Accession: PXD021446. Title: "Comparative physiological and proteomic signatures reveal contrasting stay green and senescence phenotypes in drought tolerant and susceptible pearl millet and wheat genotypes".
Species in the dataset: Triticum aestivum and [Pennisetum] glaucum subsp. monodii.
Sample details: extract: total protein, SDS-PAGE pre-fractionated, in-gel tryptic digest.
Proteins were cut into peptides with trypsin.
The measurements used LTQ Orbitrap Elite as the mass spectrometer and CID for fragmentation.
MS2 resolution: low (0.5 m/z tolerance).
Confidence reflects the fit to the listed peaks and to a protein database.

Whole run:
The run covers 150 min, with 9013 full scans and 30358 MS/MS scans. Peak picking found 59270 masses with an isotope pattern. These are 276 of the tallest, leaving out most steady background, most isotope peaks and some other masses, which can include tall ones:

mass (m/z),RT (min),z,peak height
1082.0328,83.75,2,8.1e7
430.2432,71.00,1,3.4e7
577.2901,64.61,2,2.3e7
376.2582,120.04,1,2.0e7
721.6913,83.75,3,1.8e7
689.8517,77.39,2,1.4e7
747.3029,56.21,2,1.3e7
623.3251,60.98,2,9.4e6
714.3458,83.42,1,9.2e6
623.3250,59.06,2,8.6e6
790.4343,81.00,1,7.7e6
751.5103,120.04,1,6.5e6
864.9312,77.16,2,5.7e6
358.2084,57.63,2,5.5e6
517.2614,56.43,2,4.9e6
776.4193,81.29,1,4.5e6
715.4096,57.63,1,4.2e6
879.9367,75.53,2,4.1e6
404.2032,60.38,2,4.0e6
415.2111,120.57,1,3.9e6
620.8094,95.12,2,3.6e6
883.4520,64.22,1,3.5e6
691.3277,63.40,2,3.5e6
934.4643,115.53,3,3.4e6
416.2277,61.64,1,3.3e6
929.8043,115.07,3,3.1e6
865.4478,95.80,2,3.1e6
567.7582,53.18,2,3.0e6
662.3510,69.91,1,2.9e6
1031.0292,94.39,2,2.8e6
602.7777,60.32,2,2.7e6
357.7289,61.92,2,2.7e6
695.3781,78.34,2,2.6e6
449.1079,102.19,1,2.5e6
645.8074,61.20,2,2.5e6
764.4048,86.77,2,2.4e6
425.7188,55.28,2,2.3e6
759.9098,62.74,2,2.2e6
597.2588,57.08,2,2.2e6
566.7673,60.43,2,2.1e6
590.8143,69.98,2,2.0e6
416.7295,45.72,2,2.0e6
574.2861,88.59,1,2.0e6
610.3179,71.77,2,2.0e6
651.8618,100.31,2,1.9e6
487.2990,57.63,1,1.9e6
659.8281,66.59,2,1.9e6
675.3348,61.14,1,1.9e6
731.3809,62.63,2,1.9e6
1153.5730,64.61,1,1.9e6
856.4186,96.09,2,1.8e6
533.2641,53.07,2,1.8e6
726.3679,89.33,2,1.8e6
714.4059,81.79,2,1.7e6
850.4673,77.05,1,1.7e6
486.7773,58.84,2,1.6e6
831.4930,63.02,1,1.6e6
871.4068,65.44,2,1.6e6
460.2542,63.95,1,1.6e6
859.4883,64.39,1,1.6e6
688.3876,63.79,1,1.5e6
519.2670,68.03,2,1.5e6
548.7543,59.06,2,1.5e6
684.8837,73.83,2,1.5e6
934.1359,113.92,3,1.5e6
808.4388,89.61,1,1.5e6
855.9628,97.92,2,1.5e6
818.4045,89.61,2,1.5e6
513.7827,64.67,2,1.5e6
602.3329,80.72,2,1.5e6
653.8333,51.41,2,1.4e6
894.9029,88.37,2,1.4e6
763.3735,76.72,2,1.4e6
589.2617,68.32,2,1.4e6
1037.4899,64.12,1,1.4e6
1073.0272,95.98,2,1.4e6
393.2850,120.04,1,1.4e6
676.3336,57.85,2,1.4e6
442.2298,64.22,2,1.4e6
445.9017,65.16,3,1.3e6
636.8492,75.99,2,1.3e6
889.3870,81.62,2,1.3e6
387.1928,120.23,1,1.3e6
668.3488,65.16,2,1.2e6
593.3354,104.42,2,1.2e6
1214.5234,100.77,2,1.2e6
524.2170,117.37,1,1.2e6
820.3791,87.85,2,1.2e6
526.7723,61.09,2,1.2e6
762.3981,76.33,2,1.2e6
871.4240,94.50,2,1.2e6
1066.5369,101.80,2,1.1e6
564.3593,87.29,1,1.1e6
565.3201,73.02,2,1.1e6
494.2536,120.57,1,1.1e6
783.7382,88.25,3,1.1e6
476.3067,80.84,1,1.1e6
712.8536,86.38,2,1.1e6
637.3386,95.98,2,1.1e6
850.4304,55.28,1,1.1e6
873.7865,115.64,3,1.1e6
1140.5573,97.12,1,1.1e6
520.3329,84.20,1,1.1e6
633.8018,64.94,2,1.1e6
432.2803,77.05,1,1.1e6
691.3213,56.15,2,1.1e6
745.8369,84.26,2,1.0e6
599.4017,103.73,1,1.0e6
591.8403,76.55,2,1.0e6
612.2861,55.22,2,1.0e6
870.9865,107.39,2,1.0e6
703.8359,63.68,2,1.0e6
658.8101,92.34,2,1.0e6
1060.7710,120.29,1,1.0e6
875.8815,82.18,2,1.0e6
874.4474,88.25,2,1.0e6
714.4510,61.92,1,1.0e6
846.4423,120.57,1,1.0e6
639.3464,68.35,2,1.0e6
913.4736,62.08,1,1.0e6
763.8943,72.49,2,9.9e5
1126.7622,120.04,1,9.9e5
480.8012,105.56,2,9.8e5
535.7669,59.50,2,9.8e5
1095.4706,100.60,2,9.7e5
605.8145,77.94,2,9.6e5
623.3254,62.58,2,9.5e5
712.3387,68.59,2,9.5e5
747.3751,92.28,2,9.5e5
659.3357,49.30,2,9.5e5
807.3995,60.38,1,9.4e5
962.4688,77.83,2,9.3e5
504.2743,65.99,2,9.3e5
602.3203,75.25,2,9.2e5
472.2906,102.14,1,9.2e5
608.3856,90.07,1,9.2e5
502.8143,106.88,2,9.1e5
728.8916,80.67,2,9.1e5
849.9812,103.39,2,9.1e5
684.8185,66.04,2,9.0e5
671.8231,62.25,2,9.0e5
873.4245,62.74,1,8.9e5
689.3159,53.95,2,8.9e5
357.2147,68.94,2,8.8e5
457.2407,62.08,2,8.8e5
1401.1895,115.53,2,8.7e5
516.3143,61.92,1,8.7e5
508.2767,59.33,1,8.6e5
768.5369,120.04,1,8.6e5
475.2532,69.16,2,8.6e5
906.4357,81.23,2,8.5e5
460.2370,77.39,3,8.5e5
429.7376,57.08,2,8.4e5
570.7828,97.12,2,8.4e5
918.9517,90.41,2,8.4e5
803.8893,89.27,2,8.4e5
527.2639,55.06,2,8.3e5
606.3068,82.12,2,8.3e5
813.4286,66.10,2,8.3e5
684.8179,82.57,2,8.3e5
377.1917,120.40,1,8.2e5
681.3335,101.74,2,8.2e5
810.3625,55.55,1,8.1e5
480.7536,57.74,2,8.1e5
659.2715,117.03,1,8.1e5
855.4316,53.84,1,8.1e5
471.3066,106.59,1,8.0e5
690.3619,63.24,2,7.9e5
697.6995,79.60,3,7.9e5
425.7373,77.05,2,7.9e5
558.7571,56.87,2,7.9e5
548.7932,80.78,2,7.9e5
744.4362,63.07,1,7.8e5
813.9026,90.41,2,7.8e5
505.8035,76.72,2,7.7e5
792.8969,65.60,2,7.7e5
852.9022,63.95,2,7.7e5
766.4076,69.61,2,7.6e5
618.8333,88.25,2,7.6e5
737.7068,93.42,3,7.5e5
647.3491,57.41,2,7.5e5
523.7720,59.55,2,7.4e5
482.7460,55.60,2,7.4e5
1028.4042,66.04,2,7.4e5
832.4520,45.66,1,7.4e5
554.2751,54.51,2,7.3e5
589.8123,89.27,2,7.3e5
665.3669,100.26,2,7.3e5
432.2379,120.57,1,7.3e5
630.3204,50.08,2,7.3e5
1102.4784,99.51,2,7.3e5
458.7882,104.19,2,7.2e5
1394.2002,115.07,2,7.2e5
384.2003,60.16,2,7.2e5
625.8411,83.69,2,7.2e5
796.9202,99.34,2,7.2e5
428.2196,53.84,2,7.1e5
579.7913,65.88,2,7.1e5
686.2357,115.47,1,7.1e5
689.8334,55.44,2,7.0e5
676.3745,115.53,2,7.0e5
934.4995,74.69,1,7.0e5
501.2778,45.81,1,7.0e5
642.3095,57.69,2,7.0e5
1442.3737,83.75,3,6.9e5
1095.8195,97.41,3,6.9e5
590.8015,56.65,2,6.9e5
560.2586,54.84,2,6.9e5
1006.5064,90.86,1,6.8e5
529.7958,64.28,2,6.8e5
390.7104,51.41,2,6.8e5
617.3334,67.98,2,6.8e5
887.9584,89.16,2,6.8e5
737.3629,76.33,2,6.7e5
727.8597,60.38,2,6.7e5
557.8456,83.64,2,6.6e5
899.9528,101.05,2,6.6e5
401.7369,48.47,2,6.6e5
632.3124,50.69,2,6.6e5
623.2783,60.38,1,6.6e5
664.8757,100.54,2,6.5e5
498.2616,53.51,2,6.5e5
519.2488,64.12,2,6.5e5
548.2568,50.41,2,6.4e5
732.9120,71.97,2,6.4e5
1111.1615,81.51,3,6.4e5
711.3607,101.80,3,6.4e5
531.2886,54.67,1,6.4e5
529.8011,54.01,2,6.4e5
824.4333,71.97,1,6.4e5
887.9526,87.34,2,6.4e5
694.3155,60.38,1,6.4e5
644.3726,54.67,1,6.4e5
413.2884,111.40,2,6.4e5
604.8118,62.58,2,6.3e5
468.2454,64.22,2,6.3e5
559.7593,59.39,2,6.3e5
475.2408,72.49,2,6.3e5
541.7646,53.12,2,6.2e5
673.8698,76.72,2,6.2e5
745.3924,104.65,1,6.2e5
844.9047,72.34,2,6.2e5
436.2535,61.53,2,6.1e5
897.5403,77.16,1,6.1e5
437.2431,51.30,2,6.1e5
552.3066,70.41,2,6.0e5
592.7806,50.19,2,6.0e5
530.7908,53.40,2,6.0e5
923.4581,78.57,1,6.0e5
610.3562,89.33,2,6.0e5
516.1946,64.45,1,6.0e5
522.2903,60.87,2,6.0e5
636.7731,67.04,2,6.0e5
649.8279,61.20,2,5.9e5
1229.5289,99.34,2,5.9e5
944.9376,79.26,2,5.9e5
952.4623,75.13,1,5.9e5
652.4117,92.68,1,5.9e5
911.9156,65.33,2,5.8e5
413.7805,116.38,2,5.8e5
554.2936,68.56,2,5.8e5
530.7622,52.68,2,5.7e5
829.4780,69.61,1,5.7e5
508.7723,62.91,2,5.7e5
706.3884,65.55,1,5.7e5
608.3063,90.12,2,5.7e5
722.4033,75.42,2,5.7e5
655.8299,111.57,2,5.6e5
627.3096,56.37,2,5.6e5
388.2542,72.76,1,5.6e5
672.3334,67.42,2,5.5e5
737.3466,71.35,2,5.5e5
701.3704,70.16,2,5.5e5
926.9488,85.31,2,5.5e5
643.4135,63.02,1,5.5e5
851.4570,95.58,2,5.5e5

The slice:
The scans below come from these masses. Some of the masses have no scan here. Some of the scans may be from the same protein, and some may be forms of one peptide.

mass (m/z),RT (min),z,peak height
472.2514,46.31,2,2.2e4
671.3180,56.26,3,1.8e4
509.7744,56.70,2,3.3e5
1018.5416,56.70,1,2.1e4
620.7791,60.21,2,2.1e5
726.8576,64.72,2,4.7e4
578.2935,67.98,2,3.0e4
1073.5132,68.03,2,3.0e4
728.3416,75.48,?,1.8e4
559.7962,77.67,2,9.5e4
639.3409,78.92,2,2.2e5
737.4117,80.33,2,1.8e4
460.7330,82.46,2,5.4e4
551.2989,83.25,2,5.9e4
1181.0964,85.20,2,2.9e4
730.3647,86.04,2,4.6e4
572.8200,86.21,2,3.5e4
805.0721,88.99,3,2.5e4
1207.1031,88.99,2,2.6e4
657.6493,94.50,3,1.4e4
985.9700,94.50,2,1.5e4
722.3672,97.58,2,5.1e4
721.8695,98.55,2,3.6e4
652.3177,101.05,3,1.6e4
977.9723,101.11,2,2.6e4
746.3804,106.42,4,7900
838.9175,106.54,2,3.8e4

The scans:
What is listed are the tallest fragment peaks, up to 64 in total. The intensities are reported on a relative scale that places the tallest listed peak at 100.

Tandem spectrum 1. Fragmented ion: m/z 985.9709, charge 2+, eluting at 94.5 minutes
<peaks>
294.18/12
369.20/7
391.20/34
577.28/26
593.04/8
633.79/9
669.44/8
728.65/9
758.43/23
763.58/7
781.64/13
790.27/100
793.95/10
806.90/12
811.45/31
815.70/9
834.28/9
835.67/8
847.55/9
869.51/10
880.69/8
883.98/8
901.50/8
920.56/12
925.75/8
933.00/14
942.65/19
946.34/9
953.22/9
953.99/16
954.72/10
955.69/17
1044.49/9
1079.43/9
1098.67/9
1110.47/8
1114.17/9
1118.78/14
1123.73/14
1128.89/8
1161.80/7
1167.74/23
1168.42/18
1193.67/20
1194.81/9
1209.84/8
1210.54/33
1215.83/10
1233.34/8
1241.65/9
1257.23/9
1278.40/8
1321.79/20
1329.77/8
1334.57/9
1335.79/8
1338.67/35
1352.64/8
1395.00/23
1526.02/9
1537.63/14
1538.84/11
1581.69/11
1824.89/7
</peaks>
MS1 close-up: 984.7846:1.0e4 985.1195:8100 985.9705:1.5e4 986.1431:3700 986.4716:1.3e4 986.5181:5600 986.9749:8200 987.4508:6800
Best hit: FSDPSVQSDM(+15.99)K(+43.01)LWPFK
Chance of being right: 0.85
Other contenders: n/a
Peak identities: [(294.18, "y2"), (391.20, "y3"), (577.28, "y4"), (811.45, "y13++"), (946.34, "b9-NH3"), (1110.47, "b10"), (1210.54, "y9"), (1338.67, "y10"), (1824.89, "b15")]

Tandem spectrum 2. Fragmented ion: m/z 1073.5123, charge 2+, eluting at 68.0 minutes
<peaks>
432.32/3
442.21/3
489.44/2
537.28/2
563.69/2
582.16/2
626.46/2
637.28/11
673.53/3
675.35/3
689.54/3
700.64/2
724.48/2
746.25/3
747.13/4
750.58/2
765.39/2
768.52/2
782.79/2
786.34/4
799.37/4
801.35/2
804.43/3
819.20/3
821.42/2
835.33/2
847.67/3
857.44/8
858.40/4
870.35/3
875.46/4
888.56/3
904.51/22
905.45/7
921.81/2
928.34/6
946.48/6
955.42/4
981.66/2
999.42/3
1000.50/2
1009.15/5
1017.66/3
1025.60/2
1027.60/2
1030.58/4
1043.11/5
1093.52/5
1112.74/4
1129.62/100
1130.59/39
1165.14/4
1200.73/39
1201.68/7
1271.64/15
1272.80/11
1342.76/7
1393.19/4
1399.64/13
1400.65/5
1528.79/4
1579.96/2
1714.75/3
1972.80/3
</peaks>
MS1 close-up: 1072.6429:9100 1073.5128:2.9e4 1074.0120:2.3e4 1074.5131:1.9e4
Best hit: (+42.01)-SSSGAGEEGAAAPQGPLPVEHR
Chance of being right: 0.99
Other contenders: n/a
Peak identities: [(432.32, "b5"), (637.28, "y5"), (747.13, "b8"), (750.58, "y6"), (786.34, "b9-H2O"), (804.43, "b9"), (847.67, "y7"), (857.44, "b10-H2O"), (858.40, "b10-H2O M+1"), (875.46, "b10"), (904.51, "y8"), (905.45, "y8 M+1"), (928.34, "b11-H2O"), (946.48, "b11"), (999.42, "b12-H2O"), (1009.15, "y21++"), (1112.74, "y10-NH3"), (1129.62, "y10"), (1130.59, "y10 M+1"), (1200.73, "y11"), (1201.68, "y11 M+1"), (1271.64, "y12"), (1272.80, "y12 M+1"), (1342.76, "y13"), (1399.64, "y14"), (1400.65, "y14 M+1"), (1528.79, "y15"), (1714.75, "y17")]

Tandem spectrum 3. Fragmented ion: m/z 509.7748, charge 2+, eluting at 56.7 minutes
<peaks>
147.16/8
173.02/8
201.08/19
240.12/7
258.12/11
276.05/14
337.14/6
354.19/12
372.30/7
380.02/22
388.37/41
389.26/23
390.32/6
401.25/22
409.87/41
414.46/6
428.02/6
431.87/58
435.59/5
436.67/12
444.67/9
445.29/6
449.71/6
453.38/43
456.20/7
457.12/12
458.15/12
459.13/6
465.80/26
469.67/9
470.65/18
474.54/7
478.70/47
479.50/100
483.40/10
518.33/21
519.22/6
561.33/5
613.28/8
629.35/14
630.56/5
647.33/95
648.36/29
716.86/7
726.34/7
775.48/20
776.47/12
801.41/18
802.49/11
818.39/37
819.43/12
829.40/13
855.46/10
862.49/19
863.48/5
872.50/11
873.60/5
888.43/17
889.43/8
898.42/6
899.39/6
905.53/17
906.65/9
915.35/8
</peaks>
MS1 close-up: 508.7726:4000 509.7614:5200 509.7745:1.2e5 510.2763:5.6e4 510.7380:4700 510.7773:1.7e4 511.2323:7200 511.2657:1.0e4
Best hit: LSK(+43.01)EEIEK
Chance of being right: 0.90
Other contenders: n/a
Peak identities: [(147.16, "y1"), (201.08, "b2"), (258.12, "y2-H2O"), (276.05, "y2"), (354.19, "b3-H2O"), (389.26, "y3"), (390.32, "y3 M+1"), (409.87, "y6++"), (453.38, "y7++"), (518.33, "y4"), (519.22, "y4 M+1"), (613.28, "b5-NH3"), (629.35, "y5-H2O"), (647.33, "y5"), (648.36, "y5 M+1"), (726.34, "b6-NH3"), (801.41, "y6-NH3"), (802.49, "y6-NH3 M+1"), (818.39, "y6"), (819.43, "y6 M+1"), (855.46, "b7-NH3"), (872.50, "b7"), (873.60, "b7 M+1"), (888.43, "y7-NH3"), (889.43, "y7-NH3 M+1"), (905.53, "y7"), (906.65, "y7 M+1")]

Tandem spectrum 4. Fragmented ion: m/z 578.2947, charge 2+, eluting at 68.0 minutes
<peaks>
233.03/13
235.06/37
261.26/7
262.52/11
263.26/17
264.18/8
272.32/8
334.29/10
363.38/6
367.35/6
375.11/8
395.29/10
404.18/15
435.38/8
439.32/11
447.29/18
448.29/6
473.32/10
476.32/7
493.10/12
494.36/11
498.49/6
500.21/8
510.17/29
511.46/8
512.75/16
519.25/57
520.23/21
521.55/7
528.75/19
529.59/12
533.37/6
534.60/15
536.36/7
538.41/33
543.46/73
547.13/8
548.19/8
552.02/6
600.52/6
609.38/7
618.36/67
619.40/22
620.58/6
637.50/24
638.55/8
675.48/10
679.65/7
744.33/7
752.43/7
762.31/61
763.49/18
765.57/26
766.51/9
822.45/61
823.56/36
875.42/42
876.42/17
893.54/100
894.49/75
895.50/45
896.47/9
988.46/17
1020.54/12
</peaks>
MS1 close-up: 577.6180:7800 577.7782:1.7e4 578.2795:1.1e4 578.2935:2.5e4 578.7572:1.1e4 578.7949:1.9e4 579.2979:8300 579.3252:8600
Best hit: VYAGFVDTAGR
Chance of being right: 0.99
Other contenders: n/a
Peak identities: [(235.06, "a2"), (263.26, "b2"), (334.29, "b3"), (363.38, "a4"), (404.18, "y4"), (447.29, "y9++"), (519.25, "y5"), (520.23, "y5 M+1"), (528.75, "y10++"), (538.41, "b5"), (600.52, "y6-H2O"), (609.38, "a6"), (618.36, "y6"), (637.50, "b6"), (638.55, "b6 M+1"), (752.43, "b7"), (765.57, "y7"), (766.51, "y7 M+1"), (822.45, "y8"), (823.56, "y8 M+1"), (893.54, "y9")]

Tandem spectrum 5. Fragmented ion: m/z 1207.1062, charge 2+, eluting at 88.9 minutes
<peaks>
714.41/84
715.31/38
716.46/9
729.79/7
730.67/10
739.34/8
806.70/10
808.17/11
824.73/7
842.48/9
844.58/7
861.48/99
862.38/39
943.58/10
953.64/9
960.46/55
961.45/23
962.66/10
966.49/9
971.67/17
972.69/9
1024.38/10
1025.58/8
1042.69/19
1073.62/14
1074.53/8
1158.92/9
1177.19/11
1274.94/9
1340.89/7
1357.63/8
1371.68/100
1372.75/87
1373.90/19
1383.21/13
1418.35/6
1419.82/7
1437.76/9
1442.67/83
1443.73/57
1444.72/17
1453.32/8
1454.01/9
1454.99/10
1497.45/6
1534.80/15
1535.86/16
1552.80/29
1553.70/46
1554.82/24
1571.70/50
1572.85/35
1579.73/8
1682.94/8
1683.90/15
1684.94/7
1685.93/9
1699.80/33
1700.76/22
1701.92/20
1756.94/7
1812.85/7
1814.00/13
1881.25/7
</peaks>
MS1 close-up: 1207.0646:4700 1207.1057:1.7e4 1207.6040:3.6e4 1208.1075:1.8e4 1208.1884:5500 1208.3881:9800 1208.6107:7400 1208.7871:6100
Best hit: GVEVTDGAIEAPNSIVFPQAENR
Chance of being right: 0.90
Other contenders: n/a
Peak identities: [(714.41, "y6"), (715.31, "y6 M+1"), (842.48, "b9"), (844.58, "y7-NH3"), (861.48, "y7"), (862.38, "y7 M+1"), (943.58, "a10 or y8-NH3"), (953.64, "b10-H2O"), (960.46, "y8"), (961.45, "y8 M+1"), (971.67, "b10"), (972.69, "b10 M+1"), (1024.38, "b11-H2O"), (1025.58, "b11-H2O M+1"), (1042.69, "b11"), (1073.62, "y9"), (1074.53, "y9 M+1"), (1371.68, "y12"), (1372.75, "y12 M+1"), (1442.67, "y13"), (1443.73, "y13 M+1"), (1534.80, "b16-H2O"), (1535.86, "b16-NH3"), (1552.80, "b16"), (1571.70, "y14"), (1572.85, "y14 M+1"), (1682.94, "b17-NH3"), (1699.80, "b17"), (1700.76, "b17 M+1"), (1812.85, "y17")]

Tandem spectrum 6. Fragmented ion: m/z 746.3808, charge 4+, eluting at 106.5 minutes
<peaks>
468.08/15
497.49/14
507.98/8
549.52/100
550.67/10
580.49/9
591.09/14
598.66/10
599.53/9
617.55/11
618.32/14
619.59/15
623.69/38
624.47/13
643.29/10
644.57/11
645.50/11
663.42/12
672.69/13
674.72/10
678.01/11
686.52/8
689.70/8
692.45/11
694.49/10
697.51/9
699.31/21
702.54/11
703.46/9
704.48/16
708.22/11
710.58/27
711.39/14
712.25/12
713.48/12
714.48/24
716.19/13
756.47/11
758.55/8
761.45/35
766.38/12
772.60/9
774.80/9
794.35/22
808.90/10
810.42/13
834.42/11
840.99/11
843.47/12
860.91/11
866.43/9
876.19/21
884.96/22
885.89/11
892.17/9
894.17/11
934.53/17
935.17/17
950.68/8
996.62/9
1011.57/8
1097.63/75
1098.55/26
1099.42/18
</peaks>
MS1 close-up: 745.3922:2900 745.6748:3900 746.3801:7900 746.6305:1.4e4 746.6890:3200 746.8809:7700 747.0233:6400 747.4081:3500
Best hit: EIAEAFLGNSVK(+43.01)NAVVTVPAYFNDSQR
Chance of being right: 0.40
Other contenders: n/a
Peak identities: [(549.52, "y9++"), (766.38, "y6"), (840.99, "y15++"), (843.47, "b16++"), (894.17, "b17++"), (1097.63, "y9"), (1098.55, "y9 M+1")]

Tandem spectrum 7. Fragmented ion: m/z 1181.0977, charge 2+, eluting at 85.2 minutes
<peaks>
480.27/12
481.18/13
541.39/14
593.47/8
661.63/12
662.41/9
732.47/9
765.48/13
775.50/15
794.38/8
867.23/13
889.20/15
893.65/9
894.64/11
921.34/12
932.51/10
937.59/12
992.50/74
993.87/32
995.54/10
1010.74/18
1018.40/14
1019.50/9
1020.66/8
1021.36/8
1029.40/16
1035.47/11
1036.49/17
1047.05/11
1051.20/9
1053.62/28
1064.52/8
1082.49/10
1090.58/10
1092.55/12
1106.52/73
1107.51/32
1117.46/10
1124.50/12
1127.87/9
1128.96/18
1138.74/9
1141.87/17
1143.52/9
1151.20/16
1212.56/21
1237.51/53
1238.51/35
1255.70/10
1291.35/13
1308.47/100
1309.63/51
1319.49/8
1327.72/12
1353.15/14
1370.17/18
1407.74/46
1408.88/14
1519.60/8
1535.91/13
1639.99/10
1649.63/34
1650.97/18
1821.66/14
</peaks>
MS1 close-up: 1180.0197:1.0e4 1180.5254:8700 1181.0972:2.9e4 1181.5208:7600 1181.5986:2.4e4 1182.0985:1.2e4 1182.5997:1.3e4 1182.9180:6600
Best hit: LIGDAAK(+43.01)NQVAMNPTNTVFDAK
Chance of being right: 0.40
Other contenders: n/a
Peak identities: [(480.27, "y4"), (541.39, "b6"), (794.38, "y7"), (937.59, "b9-NH3 or y17-H2O++"), (992.50, "y9"), (1035.47, "b10-H2O"), (1036.49, "b10-NH3"), (1053.62, "b10"), (1106.52, "y10"), (1107.51, "y10 M+1"), (1124.50, "b11"), (1237.51, "y11"), (1238.51, "y11 M+1"), (1255.70, "b12"), (1308.47, "y12"), (1309.63, "y12 M+1"), (1407.74, "y13"), (1408.88, "y13 M+1"), (1535.91, "y14"), (1649.63, "y15")]

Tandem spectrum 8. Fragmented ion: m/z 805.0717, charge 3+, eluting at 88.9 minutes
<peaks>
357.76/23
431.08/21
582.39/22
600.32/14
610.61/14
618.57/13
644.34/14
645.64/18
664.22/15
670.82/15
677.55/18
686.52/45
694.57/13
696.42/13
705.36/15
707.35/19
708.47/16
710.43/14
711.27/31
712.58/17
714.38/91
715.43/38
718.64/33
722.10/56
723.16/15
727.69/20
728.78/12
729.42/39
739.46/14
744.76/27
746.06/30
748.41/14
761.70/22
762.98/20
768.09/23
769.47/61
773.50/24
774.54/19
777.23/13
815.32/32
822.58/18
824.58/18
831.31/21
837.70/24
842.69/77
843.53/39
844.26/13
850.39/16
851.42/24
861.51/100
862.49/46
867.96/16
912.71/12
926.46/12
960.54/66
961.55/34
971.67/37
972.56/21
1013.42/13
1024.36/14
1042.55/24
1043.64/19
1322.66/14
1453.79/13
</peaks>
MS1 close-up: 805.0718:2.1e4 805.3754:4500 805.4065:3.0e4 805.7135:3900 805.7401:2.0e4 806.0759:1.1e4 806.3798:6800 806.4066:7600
The same neutral mass as scan 5, in a different charge state and at about the same time. Shared peaks include that scan's b10, b11, y6, y7 and y8.
Best hit: GVEVTDGAIEAPNSIVFPQAENR
Chance of being right: 0.90
Other contenders: n/a
Peak identities: [(357.76, "y6++"), (600.32, "y5-NH3"), (618.57, "b13-H2O++"), (670.82, "b14++"), (677.55, "y12-H2O++"), (686.52, "y12++"), (696.42, "y6-H2O"), (714.38, "y6"), (715.43, "y6 M+1"), (718.64, "b15-H2O++"), (722.10, "y13++"), (727.69, "b15++"), (729.42, "b8"), (768.09, "b16-H2O++"), (777.23, "b16++"), (824.58, "b9-H2O"), (842.69, "b9 or y15++"), (850.39, "b17++"), (861.51, "y7"), (862.49, "y7 M+1"), (960.54, "y8"), (961.55, "y8 M+1"), (971.67, "b10"), (972.56, "b10 M+1"), (1042.55, "b11"), (1043.64, "b11 M+1"), (1322.66, "b14-H2O"), (1453.79, "b15")]

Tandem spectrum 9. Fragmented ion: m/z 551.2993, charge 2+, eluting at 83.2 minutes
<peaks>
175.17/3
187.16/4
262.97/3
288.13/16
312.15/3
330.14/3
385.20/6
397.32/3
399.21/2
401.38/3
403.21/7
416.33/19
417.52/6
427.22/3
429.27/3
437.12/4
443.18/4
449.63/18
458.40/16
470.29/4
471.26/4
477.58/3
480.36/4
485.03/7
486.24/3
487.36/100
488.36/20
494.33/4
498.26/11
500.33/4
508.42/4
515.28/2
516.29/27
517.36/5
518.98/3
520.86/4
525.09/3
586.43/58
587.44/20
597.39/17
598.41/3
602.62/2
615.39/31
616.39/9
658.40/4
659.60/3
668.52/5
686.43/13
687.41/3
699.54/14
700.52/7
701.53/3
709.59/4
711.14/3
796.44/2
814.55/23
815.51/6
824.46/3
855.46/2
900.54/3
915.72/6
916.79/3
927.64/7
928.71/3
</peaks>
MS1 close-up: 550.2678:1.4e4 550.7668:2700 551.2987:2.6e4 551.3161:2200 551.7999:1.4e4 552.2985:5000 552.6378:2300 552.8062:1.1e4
Best hit: DATDLVAQLR
Chance of being right: 0.99
Other contenders: n/a
Peak identities: [(175.17, "y1"), (187.16, "b2"), (288.13, "b3"), (385.20, "b4-H2O"), (403.21, "b4"), (416.33, "y3"), (417.52, "y3 M+1"), (458.40, "y8++"), (470.29, "y4-NH3"), (487.36, "y4"), (488.36, "y4 M+1"), (498.26, "b5-H2O"), (516.29, "b5"), (517.36, "b5 M+1"), (586.43, "y5"), (587.44, "y5 M+1"), (597.39, "b6-H2O"), (598.41, "b6-H2O M+1"), (615.39, "b6"), (616.39, "b6 M+1"), (658.40, "a7"), (686.43, "b7"), (687.41, "b7 M+1"), (699.54, "y6"), (700.52, "y6 M+1"), (814.55, "y7"), (815.51, "y7 M+1"), (927.64, "b9"), (928.71, "b9 M+1")]

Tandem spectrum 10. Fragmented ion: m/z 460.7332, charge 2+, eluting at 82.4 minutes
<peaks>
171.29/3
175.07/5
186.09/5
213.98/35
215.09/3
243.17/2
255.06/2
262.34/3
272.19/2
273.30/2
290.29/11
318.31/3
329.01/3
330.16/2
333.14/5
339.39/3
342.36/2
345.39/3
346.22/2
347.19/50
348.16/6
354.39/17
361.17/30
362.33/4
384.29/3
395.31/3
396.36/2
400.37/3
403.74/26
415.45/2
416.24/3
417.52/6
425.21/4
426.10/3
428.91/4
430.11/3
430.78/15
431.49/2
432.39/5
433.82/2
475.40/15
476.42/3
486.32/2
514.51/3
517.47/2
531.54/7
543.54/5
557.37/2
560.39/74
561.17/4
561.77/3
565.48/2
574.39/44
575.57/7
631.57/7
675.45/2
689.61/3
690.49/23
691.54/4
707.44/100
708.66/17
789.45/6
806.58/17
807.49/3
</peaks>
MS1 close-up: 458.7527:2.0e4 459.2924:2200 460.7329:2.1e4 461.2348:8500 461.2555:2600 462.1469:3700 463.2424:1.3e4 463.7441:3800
Best hit: unidentified

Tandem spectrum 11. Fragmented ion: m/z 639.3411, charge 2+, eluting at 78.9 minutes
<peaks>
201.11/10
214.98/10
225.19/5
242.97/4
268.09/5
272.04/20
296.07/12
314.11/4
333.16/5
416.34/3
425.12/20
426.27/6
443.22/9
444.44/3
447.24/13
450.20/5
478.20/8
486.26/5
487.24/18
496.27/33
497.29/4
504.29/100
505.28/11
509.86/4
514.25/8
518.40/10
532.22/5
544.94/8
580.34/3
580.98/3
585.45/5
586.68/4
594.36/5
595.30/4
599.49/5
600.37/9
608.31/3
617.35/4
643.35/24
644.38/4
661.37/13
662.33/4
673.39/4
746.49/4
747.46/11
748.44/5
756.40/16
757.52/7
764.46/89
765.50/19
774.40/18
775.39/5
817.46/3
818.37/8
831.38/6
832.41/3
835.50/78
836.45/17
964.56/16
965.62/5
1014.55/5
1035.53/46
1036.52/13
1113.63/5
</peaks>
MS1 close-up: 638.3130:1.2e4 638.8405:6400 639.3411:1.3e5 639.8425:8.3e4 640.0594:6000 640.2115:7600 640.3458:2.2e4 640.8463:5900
Best hit: EIAEAFLGNSVK
Chance of being right: 0.99
Other contenders: n/a
Peak identities: [(225.19, "b2-H2O"), (296.07, "b3-H2O"), (314.11, "b3"), (333.16, "y3"), (425.12, "b4-H2O"), (426.27, "b4-H2O M+1"), (443.22, "b4"), (447.24, "y4"), (487.24, "y5-NH3"), (496.27, "b5-H2O"), (497.29, "b5-H2O M+1"), (504.29, "y5"), (505.28, "y5 M+1"), (514.25, "b5"), (518.40, "y10++"), (600.37, "y6-NH3"), (617.35, "y6"), (643.35, "b6-H2O"), (644.38, "b6-H2O M+1"), (661.37, "b6"), (662.33, "b6 M+1"), (747.46, "y7-NH3"), (748.44, "y7-NH3 M+1"), (756.40, "b7-H2O"), (757.52, "b7-H2O M+1"), (764.46, "y7"), (765.50, "y7 M+1"), (774.40, "b7"), (775.39, "b7 M+1"), (817.46, "y8-H2O"), (818.37, "y8-NH3"), (831.38, "b8"), (832.41, "b8 M+1"), (835.50, "y8"), (836.45, "y8 M+1"), (964.56, "y9"), (965.62, "y9 M+1"), (1014.55, "b10-H2O"), (1035.53, "y10"), (1036.52, "y10 M+1"), (1113.63, "b11-H2O")]

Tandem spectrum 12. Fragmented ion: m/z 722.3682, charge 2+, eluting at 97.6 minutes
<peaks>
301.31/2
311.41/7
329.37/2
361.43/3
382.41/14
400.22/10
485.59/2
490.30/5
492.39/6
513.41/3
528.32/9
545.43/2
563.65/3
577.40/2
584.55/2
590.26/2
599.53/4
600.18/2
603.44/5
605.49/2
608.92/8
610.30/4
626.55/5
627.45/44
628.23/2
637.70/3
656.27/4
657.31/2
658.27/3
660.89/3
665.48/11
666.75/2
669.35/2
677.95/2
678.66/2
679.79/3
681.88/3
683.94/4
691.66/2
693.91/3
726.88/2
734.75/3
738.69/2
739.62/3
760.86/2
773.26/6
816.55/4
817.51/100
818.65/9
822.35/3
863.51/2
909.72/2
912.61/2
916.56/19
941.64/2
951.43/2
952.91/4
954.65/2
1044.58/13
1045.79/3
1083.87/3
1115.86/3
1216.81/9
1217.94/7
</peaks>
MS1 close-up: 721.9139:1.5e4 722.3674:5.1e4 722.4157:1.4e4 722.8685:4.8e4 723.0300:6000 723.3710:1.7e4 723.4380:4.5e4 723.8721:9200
Best hit: (+43.01)-AITAQVPDIMGER
Chance of being right: 0.90
Other contenders: n/a
Peak identities: [(301.31, "a3"), (311.41, "b3-H2O"), (382.41, "b4-H2O"), (400.22, "b4"), (492.39, "y4"), (528.32, "b5"), (605.49, "y5"), (608.92, "y11++"), (610.30, "b6-NH3"), (627.45, "b6"), (665.48, "y12++"), (817.51, "y7"), (818.65, "y7 M+1"), (916.56, "y8"), (1044.58, "y9"), (1216.81, "y11"), (1217.94, "y11 M+1")]

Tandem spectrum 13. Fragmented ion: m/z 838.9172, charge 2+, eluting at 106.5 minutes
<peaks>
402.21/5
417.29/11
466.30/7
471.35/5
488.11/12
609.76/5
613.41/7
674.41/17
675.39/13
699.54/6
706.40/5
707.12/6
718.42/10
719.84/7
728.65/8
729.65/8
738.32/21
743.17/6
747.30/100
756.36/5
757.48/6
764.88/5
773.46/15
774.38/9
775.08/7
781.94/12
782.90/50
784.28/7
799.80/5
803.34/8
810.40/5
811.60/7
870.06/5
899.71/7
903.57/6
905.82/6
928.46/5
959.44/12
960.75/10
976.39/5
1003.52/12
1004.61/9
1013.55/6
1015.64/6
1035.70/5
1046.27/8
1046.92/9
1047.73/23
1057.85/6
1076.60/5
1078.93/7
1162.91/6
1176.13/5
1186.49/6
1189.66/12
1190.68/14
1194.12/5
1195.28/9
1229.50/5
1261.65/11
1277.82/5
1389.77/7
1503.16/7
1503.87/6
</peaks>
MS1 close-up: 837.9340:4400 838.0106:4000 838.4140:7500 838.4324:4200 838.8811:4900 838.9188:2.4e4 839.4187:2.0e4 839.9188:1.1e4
Best hit: (+42.01)-AAPTTFSGEVWAELR
Chance of being right: 0.99
Other contenders: n/a
Peak identities: [(417.29, "y3"), (466.30, "b5-H2O"), (488.11, "y4"), (613.41, "b6-H2O"), (674.41, "y5"), (718.42, "b7"), (747.30, "y13++"), (756.36, "y6-NH3"), (757.48, "b8-H2O"), (773.46, "y6"), (774.38, "y6 M+1"), (959.44, "y8"), (1003.52, "b10"), (1004.61, "b10 M+1"), (1046.27, "y9"), (1189.66, "b11"), (1389.77, "b13")]

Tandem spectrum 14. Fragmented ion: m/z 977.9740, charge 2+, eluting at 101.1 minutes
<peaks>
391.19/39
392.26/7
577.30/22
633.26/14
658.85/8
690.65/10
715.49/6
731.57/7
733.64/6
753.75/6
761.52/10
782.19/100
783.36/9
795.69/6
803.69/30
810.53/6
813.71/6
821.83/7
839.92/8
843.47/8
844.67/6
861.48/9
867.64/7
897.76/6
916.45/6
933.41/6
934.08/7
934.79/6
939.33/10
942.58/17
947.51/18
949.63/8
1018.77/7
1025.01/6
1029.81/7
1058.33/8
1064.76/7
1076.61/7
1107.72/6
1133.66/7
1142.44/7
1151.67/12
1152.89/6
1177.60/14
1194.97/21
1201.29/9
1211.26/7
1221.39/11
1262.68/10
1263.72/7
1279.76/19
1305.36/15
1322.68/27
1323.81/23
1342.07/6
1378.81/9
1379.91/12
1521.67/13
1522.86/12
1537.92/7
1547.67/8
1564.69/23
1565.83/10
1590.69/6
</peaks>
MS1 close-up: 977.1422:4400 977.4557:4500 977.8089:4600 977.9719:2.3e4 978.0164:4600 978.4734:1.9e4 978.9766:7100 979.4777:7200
Against scan 1, the neutral mass is about 15.99 Da lighter. The peaks in common include scan 1's y3 and y4. Shifted by that mass, divided by the ion's charge: scan 1's y10 to 1322.68, y13++ to 803.69.
Best hit: FSDPSVQSDMK(+43.01)LWPFK
Chance of being right: 0.90
Other contenders: n/a
Peak identities: [(391.19, "y3"), (392.26, "y3 M+1"), (577.30, "y4"), (633.26, "b6"), (761.52, "b7"), (803.69, "y13++"), (843.47, "y6-H2O"), (861.48, "y6"), (1107.72, "y8"), (1177.60, "y9-NH3"), (1322.68, "y10"), (1323.81, "y10 M+1"), (1547.67, "b13-NH3"), (1564.69, "b13"), (1565.83, "b13 M+1")]

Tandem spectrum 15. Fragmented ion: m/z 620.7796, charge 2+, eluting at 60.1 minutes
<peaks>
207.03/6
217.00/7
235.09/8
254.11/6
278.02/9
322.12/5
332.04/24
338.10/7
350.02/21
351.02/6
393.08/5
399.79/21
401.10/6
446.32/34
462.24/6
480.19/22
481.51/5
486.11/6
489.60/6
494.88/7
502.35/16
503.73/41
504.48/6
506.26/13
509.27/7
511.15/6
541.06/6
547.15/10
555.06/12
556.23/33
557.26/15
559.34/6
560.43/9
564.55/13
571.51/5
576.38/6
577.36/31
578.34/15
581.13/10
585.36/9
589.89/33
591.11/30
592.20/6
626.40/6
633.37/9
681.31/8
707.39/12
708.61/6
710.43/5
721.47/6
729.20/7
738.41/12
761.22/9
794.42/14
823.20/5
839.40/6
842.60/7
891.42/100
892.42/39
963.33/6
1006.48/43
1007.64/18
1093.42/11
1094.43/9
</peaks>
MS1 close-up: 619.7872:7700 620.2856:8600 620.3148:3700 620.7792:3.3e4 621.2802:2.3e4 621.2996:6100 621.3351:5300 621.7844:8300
Against scan 14, the neutral mass is about 714.39 Da lighter. Shared peaks include that scan's b6 and b7. Shifted by that mass, divided by the ion's charge: that scan's y8 to 393.08 (y3 here), y13++ to 446.32 (y8++ here).
Best hit: FSDPSVQSDMK
Chance of being right: 0.99
Other contenders: n/a
Peak identities: [(207.03, "a2"), (217.00, "b2-H2O"), (235.09, "b2"), (278.02, "y2"), (322.12, "a3"), (332.04, "b3-H2O"), (350.02, "b3"), (351.02, "b3 M+1"), (393.08, "y3"), (446.32, "y8++"), (462.24, "y4-H2O"), (480.19, "y4"), (503.73, "y9++"), (506.26, "a5"), (547.15, "y10++"), (633.37, "b6"), (707.39, "y6"), (761.22, "b7"), (794.42, "y7"), (891.42, "y8"), (892.42, "y8 M+1"), (963.33, "b9"), (1006.48, "y9"), (1007.64, "y9 M+1"), (1093.42, "y10")]

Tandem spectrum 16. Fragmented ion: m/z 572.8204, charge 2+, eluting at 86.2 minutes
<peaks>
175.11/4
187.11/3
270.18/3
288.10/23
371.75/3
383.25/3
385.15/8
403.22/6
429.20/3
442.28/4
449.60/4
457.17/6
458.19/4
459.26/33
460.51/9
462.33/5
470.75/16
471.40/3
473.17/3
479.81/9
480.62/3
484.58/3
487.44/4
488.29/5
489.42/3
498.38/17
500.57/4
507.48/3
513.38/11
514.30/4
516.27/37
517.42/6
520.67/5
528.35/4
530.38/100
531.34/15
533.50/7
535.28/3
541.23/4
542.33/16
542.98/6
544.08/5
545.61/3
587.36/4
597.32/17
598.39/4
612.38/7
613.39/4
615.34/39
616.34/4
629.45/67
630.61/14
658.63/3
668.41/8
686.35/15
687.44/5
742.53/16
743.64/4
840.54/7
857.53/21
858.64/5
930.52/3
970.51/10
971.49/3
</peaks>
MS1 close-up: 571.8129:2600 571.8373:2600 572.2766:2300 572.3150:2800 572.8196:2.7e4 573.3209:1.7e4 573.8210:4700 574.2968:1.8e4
Best hit: DATDLVAK(+43.01)LR
Chance of being right: 0.90
Other contenders: n/a
Peak identities: [(175.11, "y1"), (187.11, "b2"), (288.10, "b3"), (371.75, "y6++"), (385.15, "b4-H2O"), (403.22, "b4"), (442.28, "y3-NH3"), (459.26, "y3"), (479.81, "y8++"), (488.29, "a5"), (498.38, "b5-H2O"), (513.38, "y4-NH3"), (514.30, "y4-NH3 M+1"), (516.27, "b5"), (517.42, "b5 M+1"), (530.38, "y4"), (531.34, "y4 M+1"), (587.36, "a6"), (597.32, "b6-H2O"), (598.39, "b6-H2O M+1"), (612.38, "y5-NH3"), (615.34, "b6"), (616.34, "b6 M+1"), (629.45, "y5"), (630.61, "y5 M+1"), (668.41, "b7-H2O"), (686.35, "b7"), (687.44, "b7 M+1"), (742.53, "y6"), (743.64, "y6 M+1"), (857.53, "y7"), (858.64, "y7 M+1"), (970.51, "b9"), (971.49, "b9 M+1")]

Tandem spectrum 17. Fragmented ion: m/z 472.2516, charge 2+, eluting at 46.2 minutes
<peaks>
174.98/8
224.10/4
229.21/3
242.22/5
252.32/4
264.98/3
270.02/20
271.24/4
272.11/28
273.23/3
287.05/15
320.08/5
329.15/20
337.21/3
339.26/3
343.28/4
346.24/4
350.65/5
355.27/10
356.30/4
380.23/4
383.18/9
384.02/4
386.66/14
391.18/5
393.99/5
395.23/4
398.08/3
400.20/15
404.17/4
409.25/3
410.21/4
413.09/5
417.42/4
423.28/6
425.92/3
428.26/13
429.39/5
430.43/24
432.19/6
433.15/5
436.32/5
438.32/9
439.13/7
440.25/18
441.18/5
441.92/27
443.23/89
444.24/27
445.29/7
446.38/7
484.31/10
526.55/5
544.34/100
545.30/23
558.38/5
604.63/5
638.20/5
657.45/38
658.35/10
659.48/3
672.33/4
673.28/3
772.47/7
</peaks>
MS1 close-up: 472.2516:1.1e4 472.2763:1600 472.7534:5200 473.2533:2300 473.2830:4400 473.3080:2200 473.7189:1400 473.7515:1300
Best hit: K(+43.01)DITGNPR
Chance of being right: 0.80
Other contenders: (+43.01)-KDITGNPR [0.10]
Same sequence; the site is what is uncertain.
Peak identities for the first candidate: [(174.98, "y1"), (270.02, "b2-NH3"), (272.11, "y2"), (287.05, "b2"), (329.15, "y6++"), (383.18, "b3-NH3"), (386.66, "y7++"), (400.20, "b3"), (443.23, "y4"), (444.24, "y4 M+1"), (484.31, "b4-NH3"), (544.34, "y5"), (545.30, "y5 M+1"), (558.38, "b5"), (657.45, "y6"), (658.35, "y6 M+1"), (672.33, "b6"), (772.47, "y7")]

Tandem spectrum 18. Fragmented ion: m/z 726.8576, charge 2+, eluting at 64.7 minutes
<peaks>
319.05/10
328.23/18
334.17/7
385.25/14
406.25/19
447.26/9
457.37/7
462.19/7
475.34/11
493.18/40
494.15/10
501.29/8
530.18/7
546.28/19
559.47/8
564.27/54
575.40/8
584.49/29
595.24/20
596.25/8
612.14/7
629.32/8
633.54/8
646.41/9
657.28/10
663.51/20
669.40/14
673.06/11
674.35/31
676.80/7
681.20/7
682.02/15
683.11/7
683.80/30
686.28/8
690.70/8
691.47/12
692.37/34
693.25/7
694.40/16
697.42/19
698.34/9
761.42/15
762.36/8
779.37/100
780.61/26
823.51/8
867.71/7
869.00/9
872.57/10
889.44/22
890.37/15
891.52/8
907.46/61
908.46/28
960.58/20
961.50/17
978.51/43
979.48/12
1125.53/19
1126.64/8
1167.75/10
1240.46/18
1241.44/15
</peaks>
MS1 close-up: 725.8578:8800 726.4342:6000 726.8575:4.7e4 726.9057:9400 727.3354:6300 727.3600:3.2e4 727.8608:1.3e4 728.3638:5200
Best hit: VLDFAQSQASSGSR
Chance of being right: 0.99
Other contenders: n/a
Peak identities: [(319.05, "y3"), (328.23, "b3"), (406.25, "y4"), (447.26, "a4"), (457.37, "b4-H2O"), (475.34, "b4"), (493.18, "y5"), (494.15, "y5 M+1"), (546.28, "b5"), (564.27, "y6"), (646.41, "a6"), (657.28, "b6-NH3"), (674.35, "b6"), (692.37, "y7"), (693.25, "y7 M+1"), (761.42, "b7"), (779.37, "y8"), (889.44, "b8"), (907.46, "y9"), (908.46, "y9 M+1"), (960.58, "b9"), (978.51, "y10"), (979.48, "y10 M+1"), (1125.53, "y11"), (1126.64, "y11 M+1"), (1240.46, "y12"), (1241.44, "y12 M+1")]

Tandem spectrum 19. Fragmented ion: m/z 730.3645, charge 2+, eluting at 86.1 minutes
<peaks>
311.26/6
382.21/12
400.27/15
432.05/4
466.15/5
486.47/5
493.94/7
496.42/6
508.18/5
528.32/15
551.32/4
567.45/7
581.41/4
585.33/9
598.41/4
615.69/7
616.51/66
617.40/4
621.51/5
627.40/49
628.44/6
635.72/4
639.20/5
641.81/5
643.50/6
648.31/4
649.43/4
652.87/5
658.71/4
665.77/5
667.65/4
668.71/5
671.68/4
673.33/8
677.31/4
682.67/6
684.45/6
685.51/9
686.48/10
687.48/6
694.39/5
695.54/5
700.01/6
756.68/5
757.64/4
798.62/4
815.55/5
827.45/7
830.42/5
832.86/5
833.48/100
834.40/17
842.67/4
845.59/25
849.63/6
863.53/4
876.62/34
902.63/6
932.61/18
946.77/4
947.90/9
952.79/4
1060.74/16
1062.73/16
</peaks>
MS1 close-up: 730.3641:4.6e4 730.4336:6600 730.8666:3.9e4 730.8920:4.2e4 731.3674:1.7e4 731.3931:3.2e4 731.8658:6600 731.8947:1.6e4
Against scan 12, the neutral mass is about 15.99 Da heavier. Recurring here: scan 12's b4, b5 and b6. Moved by the same mass: scan 12's y4 to 508.18, y5 to 621.51, y7 to 833.48, y8 to 932.61, y9 to 1060.74.
Best hit: (+43.01)-AITAQVPDIM(+15.99)GER
Chance of being right: 0.90
Other contenders: n/a
Peak identities: [(311.26, "b3-H2O"), (382.21, "b4-H2O"), (400.27, "b4"), (508.18, "y4"), (528.32, "b5"), (621.51, "y5"), (627.40, "b6"), (628.44, "b6 M+1"), (833.48, "y7"), (834.40, "y7 M+1"), (932.61, "y8"), (1060.74, "y9")]

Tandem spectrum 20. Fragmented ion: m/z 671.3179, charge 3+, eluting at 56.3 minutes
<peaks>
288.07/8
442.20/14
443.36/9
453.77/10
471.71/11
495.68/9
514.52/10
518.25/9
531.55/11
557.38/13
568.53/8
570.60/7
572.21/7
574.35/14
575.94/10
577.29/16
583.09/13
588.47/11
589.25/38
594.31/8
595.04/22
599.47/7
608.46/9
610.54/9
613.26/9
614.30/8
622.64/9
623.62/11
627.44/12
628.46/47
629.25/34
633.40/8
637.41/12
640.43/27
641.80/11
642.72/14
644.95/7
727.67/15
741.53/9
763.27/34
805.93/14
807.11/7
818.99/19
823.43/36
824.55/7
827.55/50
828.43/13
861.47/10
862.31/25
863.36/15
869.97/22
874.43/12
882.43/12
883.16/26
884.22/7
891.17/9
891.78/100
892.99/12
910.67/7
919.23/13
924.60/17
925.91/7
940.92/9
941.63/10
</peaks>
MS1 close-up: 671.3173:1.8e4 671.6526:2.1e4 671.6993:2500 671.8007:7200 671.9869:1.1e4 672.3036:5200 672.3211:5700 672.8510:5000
Best hit: MVQEAEK(+43.01)YKSEDEQVR
Chance of being right: 0.80
Other contenders: n/a
Peak identities: [(495.68, "y8++"), (575.94, "b9++"), (577.29, "y9++"), (727.67, "y11++"), (741.53, "b12++"), (763.27, "y12++"), (805.93, "b13++"), (827.55, "y13++"), (862.31, "y7"), (863.36, "y7 M+1"), (869.97, "b14++"), (891.78, "y14++"), (940.92, "y15++")]

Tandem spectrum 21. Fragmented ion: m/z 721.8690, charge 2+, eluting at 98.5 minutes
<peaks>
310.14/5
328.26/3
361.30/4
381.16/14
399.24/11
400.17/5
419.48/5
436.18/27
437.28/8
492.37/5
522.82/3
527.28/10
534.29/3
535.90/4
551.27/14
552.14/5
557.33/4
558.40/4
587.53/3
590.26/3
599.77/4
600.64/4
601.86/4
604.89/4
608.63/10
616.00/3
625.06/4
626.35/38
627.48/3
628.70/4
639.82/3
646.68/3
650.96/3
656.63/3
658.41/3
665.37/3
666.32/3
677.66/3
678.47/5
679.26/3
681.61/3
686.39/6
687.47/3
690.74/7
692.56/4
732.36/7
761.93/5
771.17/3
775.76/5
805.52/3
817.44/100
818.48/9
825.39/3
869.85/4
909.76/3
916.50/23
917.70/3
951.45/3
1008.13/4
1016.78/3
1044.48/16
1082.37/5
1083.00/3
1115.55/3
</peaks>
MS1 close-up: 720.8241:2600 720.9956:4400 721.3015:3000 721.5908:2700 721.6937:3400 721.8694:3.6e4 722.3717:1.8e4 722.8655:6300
Against scan 12, this peptide measures about 1.00 Da lighter. Shared peaks include scan 12's y4, y7, y8, y9 and y11++.
Best hit: (+42.01)-AITAQVPDIMGER
Chance of being right: 0.99
Other contenders: n/a
Peak identities: [(310.14, "b3-H2O"), (328.26, "b3"), (381.16, "b4-H2O"), (399.24, "b4"), (492.37, "y4"), (527.28, "b5"), (608.63, "y11++"), (626.35, "b6"), (627.48, "b6 M+1"), (817.44, "y7"), (818.48, "y7 M+1"), (916.50, "y8"), (951.45, "b9"), (1044.48, "y9"), (1115.55, "y10")]

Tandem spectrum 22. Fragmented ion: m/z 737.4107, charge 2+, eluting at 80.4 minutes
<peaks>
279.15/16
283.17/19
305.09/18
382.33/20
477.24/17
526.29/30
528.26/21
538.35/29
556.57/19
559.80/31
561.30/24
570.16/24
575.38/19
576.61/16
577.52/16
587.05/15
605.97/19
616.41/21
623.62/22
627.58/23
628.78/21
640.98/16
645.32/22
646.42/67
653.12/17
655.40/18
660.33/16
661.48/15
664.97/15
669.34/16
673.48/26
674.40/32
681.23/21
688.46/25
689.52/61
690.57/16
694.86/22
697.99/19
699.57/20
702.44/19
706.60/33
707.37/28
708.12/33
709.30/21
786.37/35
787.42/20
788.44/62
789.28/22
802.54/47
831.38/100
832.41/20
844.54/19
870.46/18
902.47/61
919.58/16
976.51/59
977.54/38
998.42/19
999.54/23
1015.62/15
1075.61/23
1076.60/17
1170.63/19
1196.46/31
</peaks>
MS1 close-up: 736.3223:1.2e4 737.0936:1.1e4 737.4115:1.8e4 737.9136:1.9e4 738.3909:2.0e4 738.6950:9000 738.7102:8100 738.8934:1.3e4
Best hit: ISDDEIILVK(+43.01)GTK
Chance of being right: 0.25
Other contenders: ISDDEIILVKGTK(+43.01) [0.10]
Same sequence; the site is what is uncertain.
Peak identities for the first candidate: [(305.09, "y3"), (575.38, "y5"), (673.48, "b6"), (688.46, "y6"), (786.37, "b7"), (787.42, "b7 M+1"), (998.42, "b9")]

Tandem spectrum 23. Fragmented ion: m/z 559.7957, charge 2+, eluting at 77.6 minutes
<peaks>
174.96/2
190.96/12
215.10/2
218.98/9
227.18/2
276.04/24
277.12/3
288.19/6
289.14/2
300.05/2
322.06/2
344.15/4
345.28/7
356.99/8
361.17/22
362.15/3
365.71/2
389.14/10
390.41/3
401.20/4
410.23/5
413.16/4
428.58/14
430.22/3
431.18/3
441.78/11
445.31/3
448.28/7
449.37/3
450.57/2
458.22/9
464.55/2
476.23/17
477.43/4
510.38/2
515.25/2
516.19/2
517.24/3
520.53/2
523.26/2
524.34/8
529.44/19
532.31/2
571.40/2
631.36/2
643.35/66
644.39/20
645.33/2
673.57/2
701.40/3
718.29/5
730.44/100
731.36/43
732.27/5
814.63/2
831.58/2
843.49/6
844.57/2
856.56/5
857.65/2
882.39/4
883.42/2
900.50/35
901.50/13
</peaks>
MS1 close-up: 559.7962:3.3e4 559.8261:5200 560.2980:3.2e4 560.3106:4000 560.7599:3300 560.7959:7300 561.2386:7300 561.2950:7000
Best hit: AFGLSPEELR
Chance of being right: 0.98
Other contenders: n/a
Peak identities: [(190.96, "a2"), (218.98, "b2"), (276.04, "b3"), (288.19, "y2"), (361.17, "a4"), (365.71, "y6++"), (389.14, "b4"), (441.78, "y8-H2O++"), (448.28, "a5"), (458.22, "b5-H2O"), (476.23, "b5"), (477.43, "b5 M+1"), (524.34, "y9++"), (643.35, "y5"), (644.39, "y5 M+1"), (730.44, "y6"), (731.36, "y6 M+1"), (843.49, "y7"), (844.57, "y7 M+1"), (882.39, "y8-H2O"), (900.50, "y8"), (901.50, "y8 M+1")]

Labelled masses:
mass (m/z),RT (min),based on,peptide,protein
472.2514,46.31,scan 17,K(+43.01)DITGNPR (site uncertain),TaHSP70d
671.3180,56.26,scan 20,MVQEAEK(+43.01)YKSEDEQVR (uncertain),"a variant or close relative of TaHSP70d, if the peptide is right"
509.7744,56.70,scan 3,LSK(+43.01)EEIEK,TaHSP70d
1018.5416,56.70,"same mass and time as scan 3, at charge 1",LSK(+43.01)EEIEK,TaHSP70d
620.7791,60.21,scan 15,FSDPSVQSDMK,TaHSP70d
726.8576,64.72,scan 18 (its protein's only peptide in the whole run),VLDFAQSQASSGSR,HVA22-like protein (A0A9R1EFL7) (rests on one peptide)
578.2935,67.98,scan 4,VYAGFVDTAGR,Germin-like protein (A0A9R1LFF2)
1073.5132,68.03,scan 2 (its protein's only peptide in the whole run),(+42.01)-SSSGAGEEGAAAPQGPLPVEHR,glucose-6-phosphate 1-epimerase (A0A7H4LP18) (rests on one peptide)
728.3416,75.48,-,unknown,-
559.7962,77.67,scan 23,AFGLSPEELR,Germin-like protein (A0A9R1LFF2)
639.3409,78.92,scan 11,EIAEAFLGNSVK,TaHSP70d
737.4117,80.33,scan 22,ISDDEIILVK(+43.01)GTK (only a guess),"T-complex protein 1 subunit alpha (A0A9R1MIP6), if the peptide is right"
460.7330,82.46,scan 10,unknown,-
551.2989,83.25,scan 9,DATDLVAQLR,a variant or close relative of T-complex protein 1 subunit alpha (A0A9R1MIP6)
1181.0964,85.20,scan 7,LIGDAAK(+43.01)NQVAMNPTNTVFDAK (only a guess),"TaHSP70d, if the peptide is right"
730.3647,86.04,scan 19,(+43.01)-AITAQVPDIM(+15.99)GER,T-complex protein 1 subunit alpha (A0A9R1MIP6)
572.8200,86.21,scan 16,DATDLVAK(+43.01)LR,T-complex protein 1 subunit alpha (A0A9R1MIP6)
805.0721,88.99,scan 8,GVEVTDGAIEAPNSIVFPQAENR,ornithine carbamoyltransferase (A0A3B6NR27)
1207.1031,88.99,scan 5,GVEVTDGAIEAPNSIVFPQAENR,ornithine carbamoyltransferase (A0A3B6NR27)
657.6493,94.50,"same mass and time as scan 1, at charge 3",FSDPSVQSDM(+15.99)K(+43.01)LWPFK,TaHSP70d
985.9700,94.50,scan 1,FSDPSVQSDM(+15.99)K(+43.01)LWPFK,TaHSP70d
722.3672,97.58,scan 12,(+43.01)-AITAQVPDIMGER,T-complex protein 1 subunit alpha (A0A9R1MIP6)
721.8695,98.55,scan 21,(+42.01)-AITAQVPDIMGER,T-complex protein 1 subunit alpha (A0A9R1MIP6)
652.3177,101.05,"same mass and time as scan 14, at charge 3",FSDPSVQSDMK(+43.01)LWPFK,TaHSP70d
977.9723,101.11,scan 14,FSDPSVQSDMK(+43.01)LWPFK,TaHSP70d
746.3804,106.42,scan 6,EIAEAFLGNSVK(+43.01)NAVVTVPAYFNDSQR (only a guess),"TaHSP70d, if the peptide is right"
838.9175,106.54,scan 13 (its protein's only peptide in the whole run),(+42.01)-AAPTTFSGEVWAELR,N-acetyltransferase domain-containing protein (A0A9R1GET6) (rests on one peptide)

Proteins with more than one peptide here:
- Scans 1, 3, 11, 14, 15 and 17: 5 peptides of HSP70 (TaHSP70d, A0A9R1DQ43, Triticum aestivum). These scans cover residues 80-95, 132-143, 256-263 and 515-522 of its 648 residues. Scans 6, 7 and 20 may belong here too.
- Scans 4 and 23: 2 peptides of Germin-like protein (CFC21_091009, A0A9R1LFF2, Triticum aestivum). These scans cover residues 130-140 and 203-212 of its 228 residues.
- Scans 9, 12, 16, 19 and 21: 3 peptides of T-complex protein 1 subunit alpha (CFC21_108596, A0A9R1MIP6, Triticum aestivum) or of its close relatives. Scan 22 may belong here too.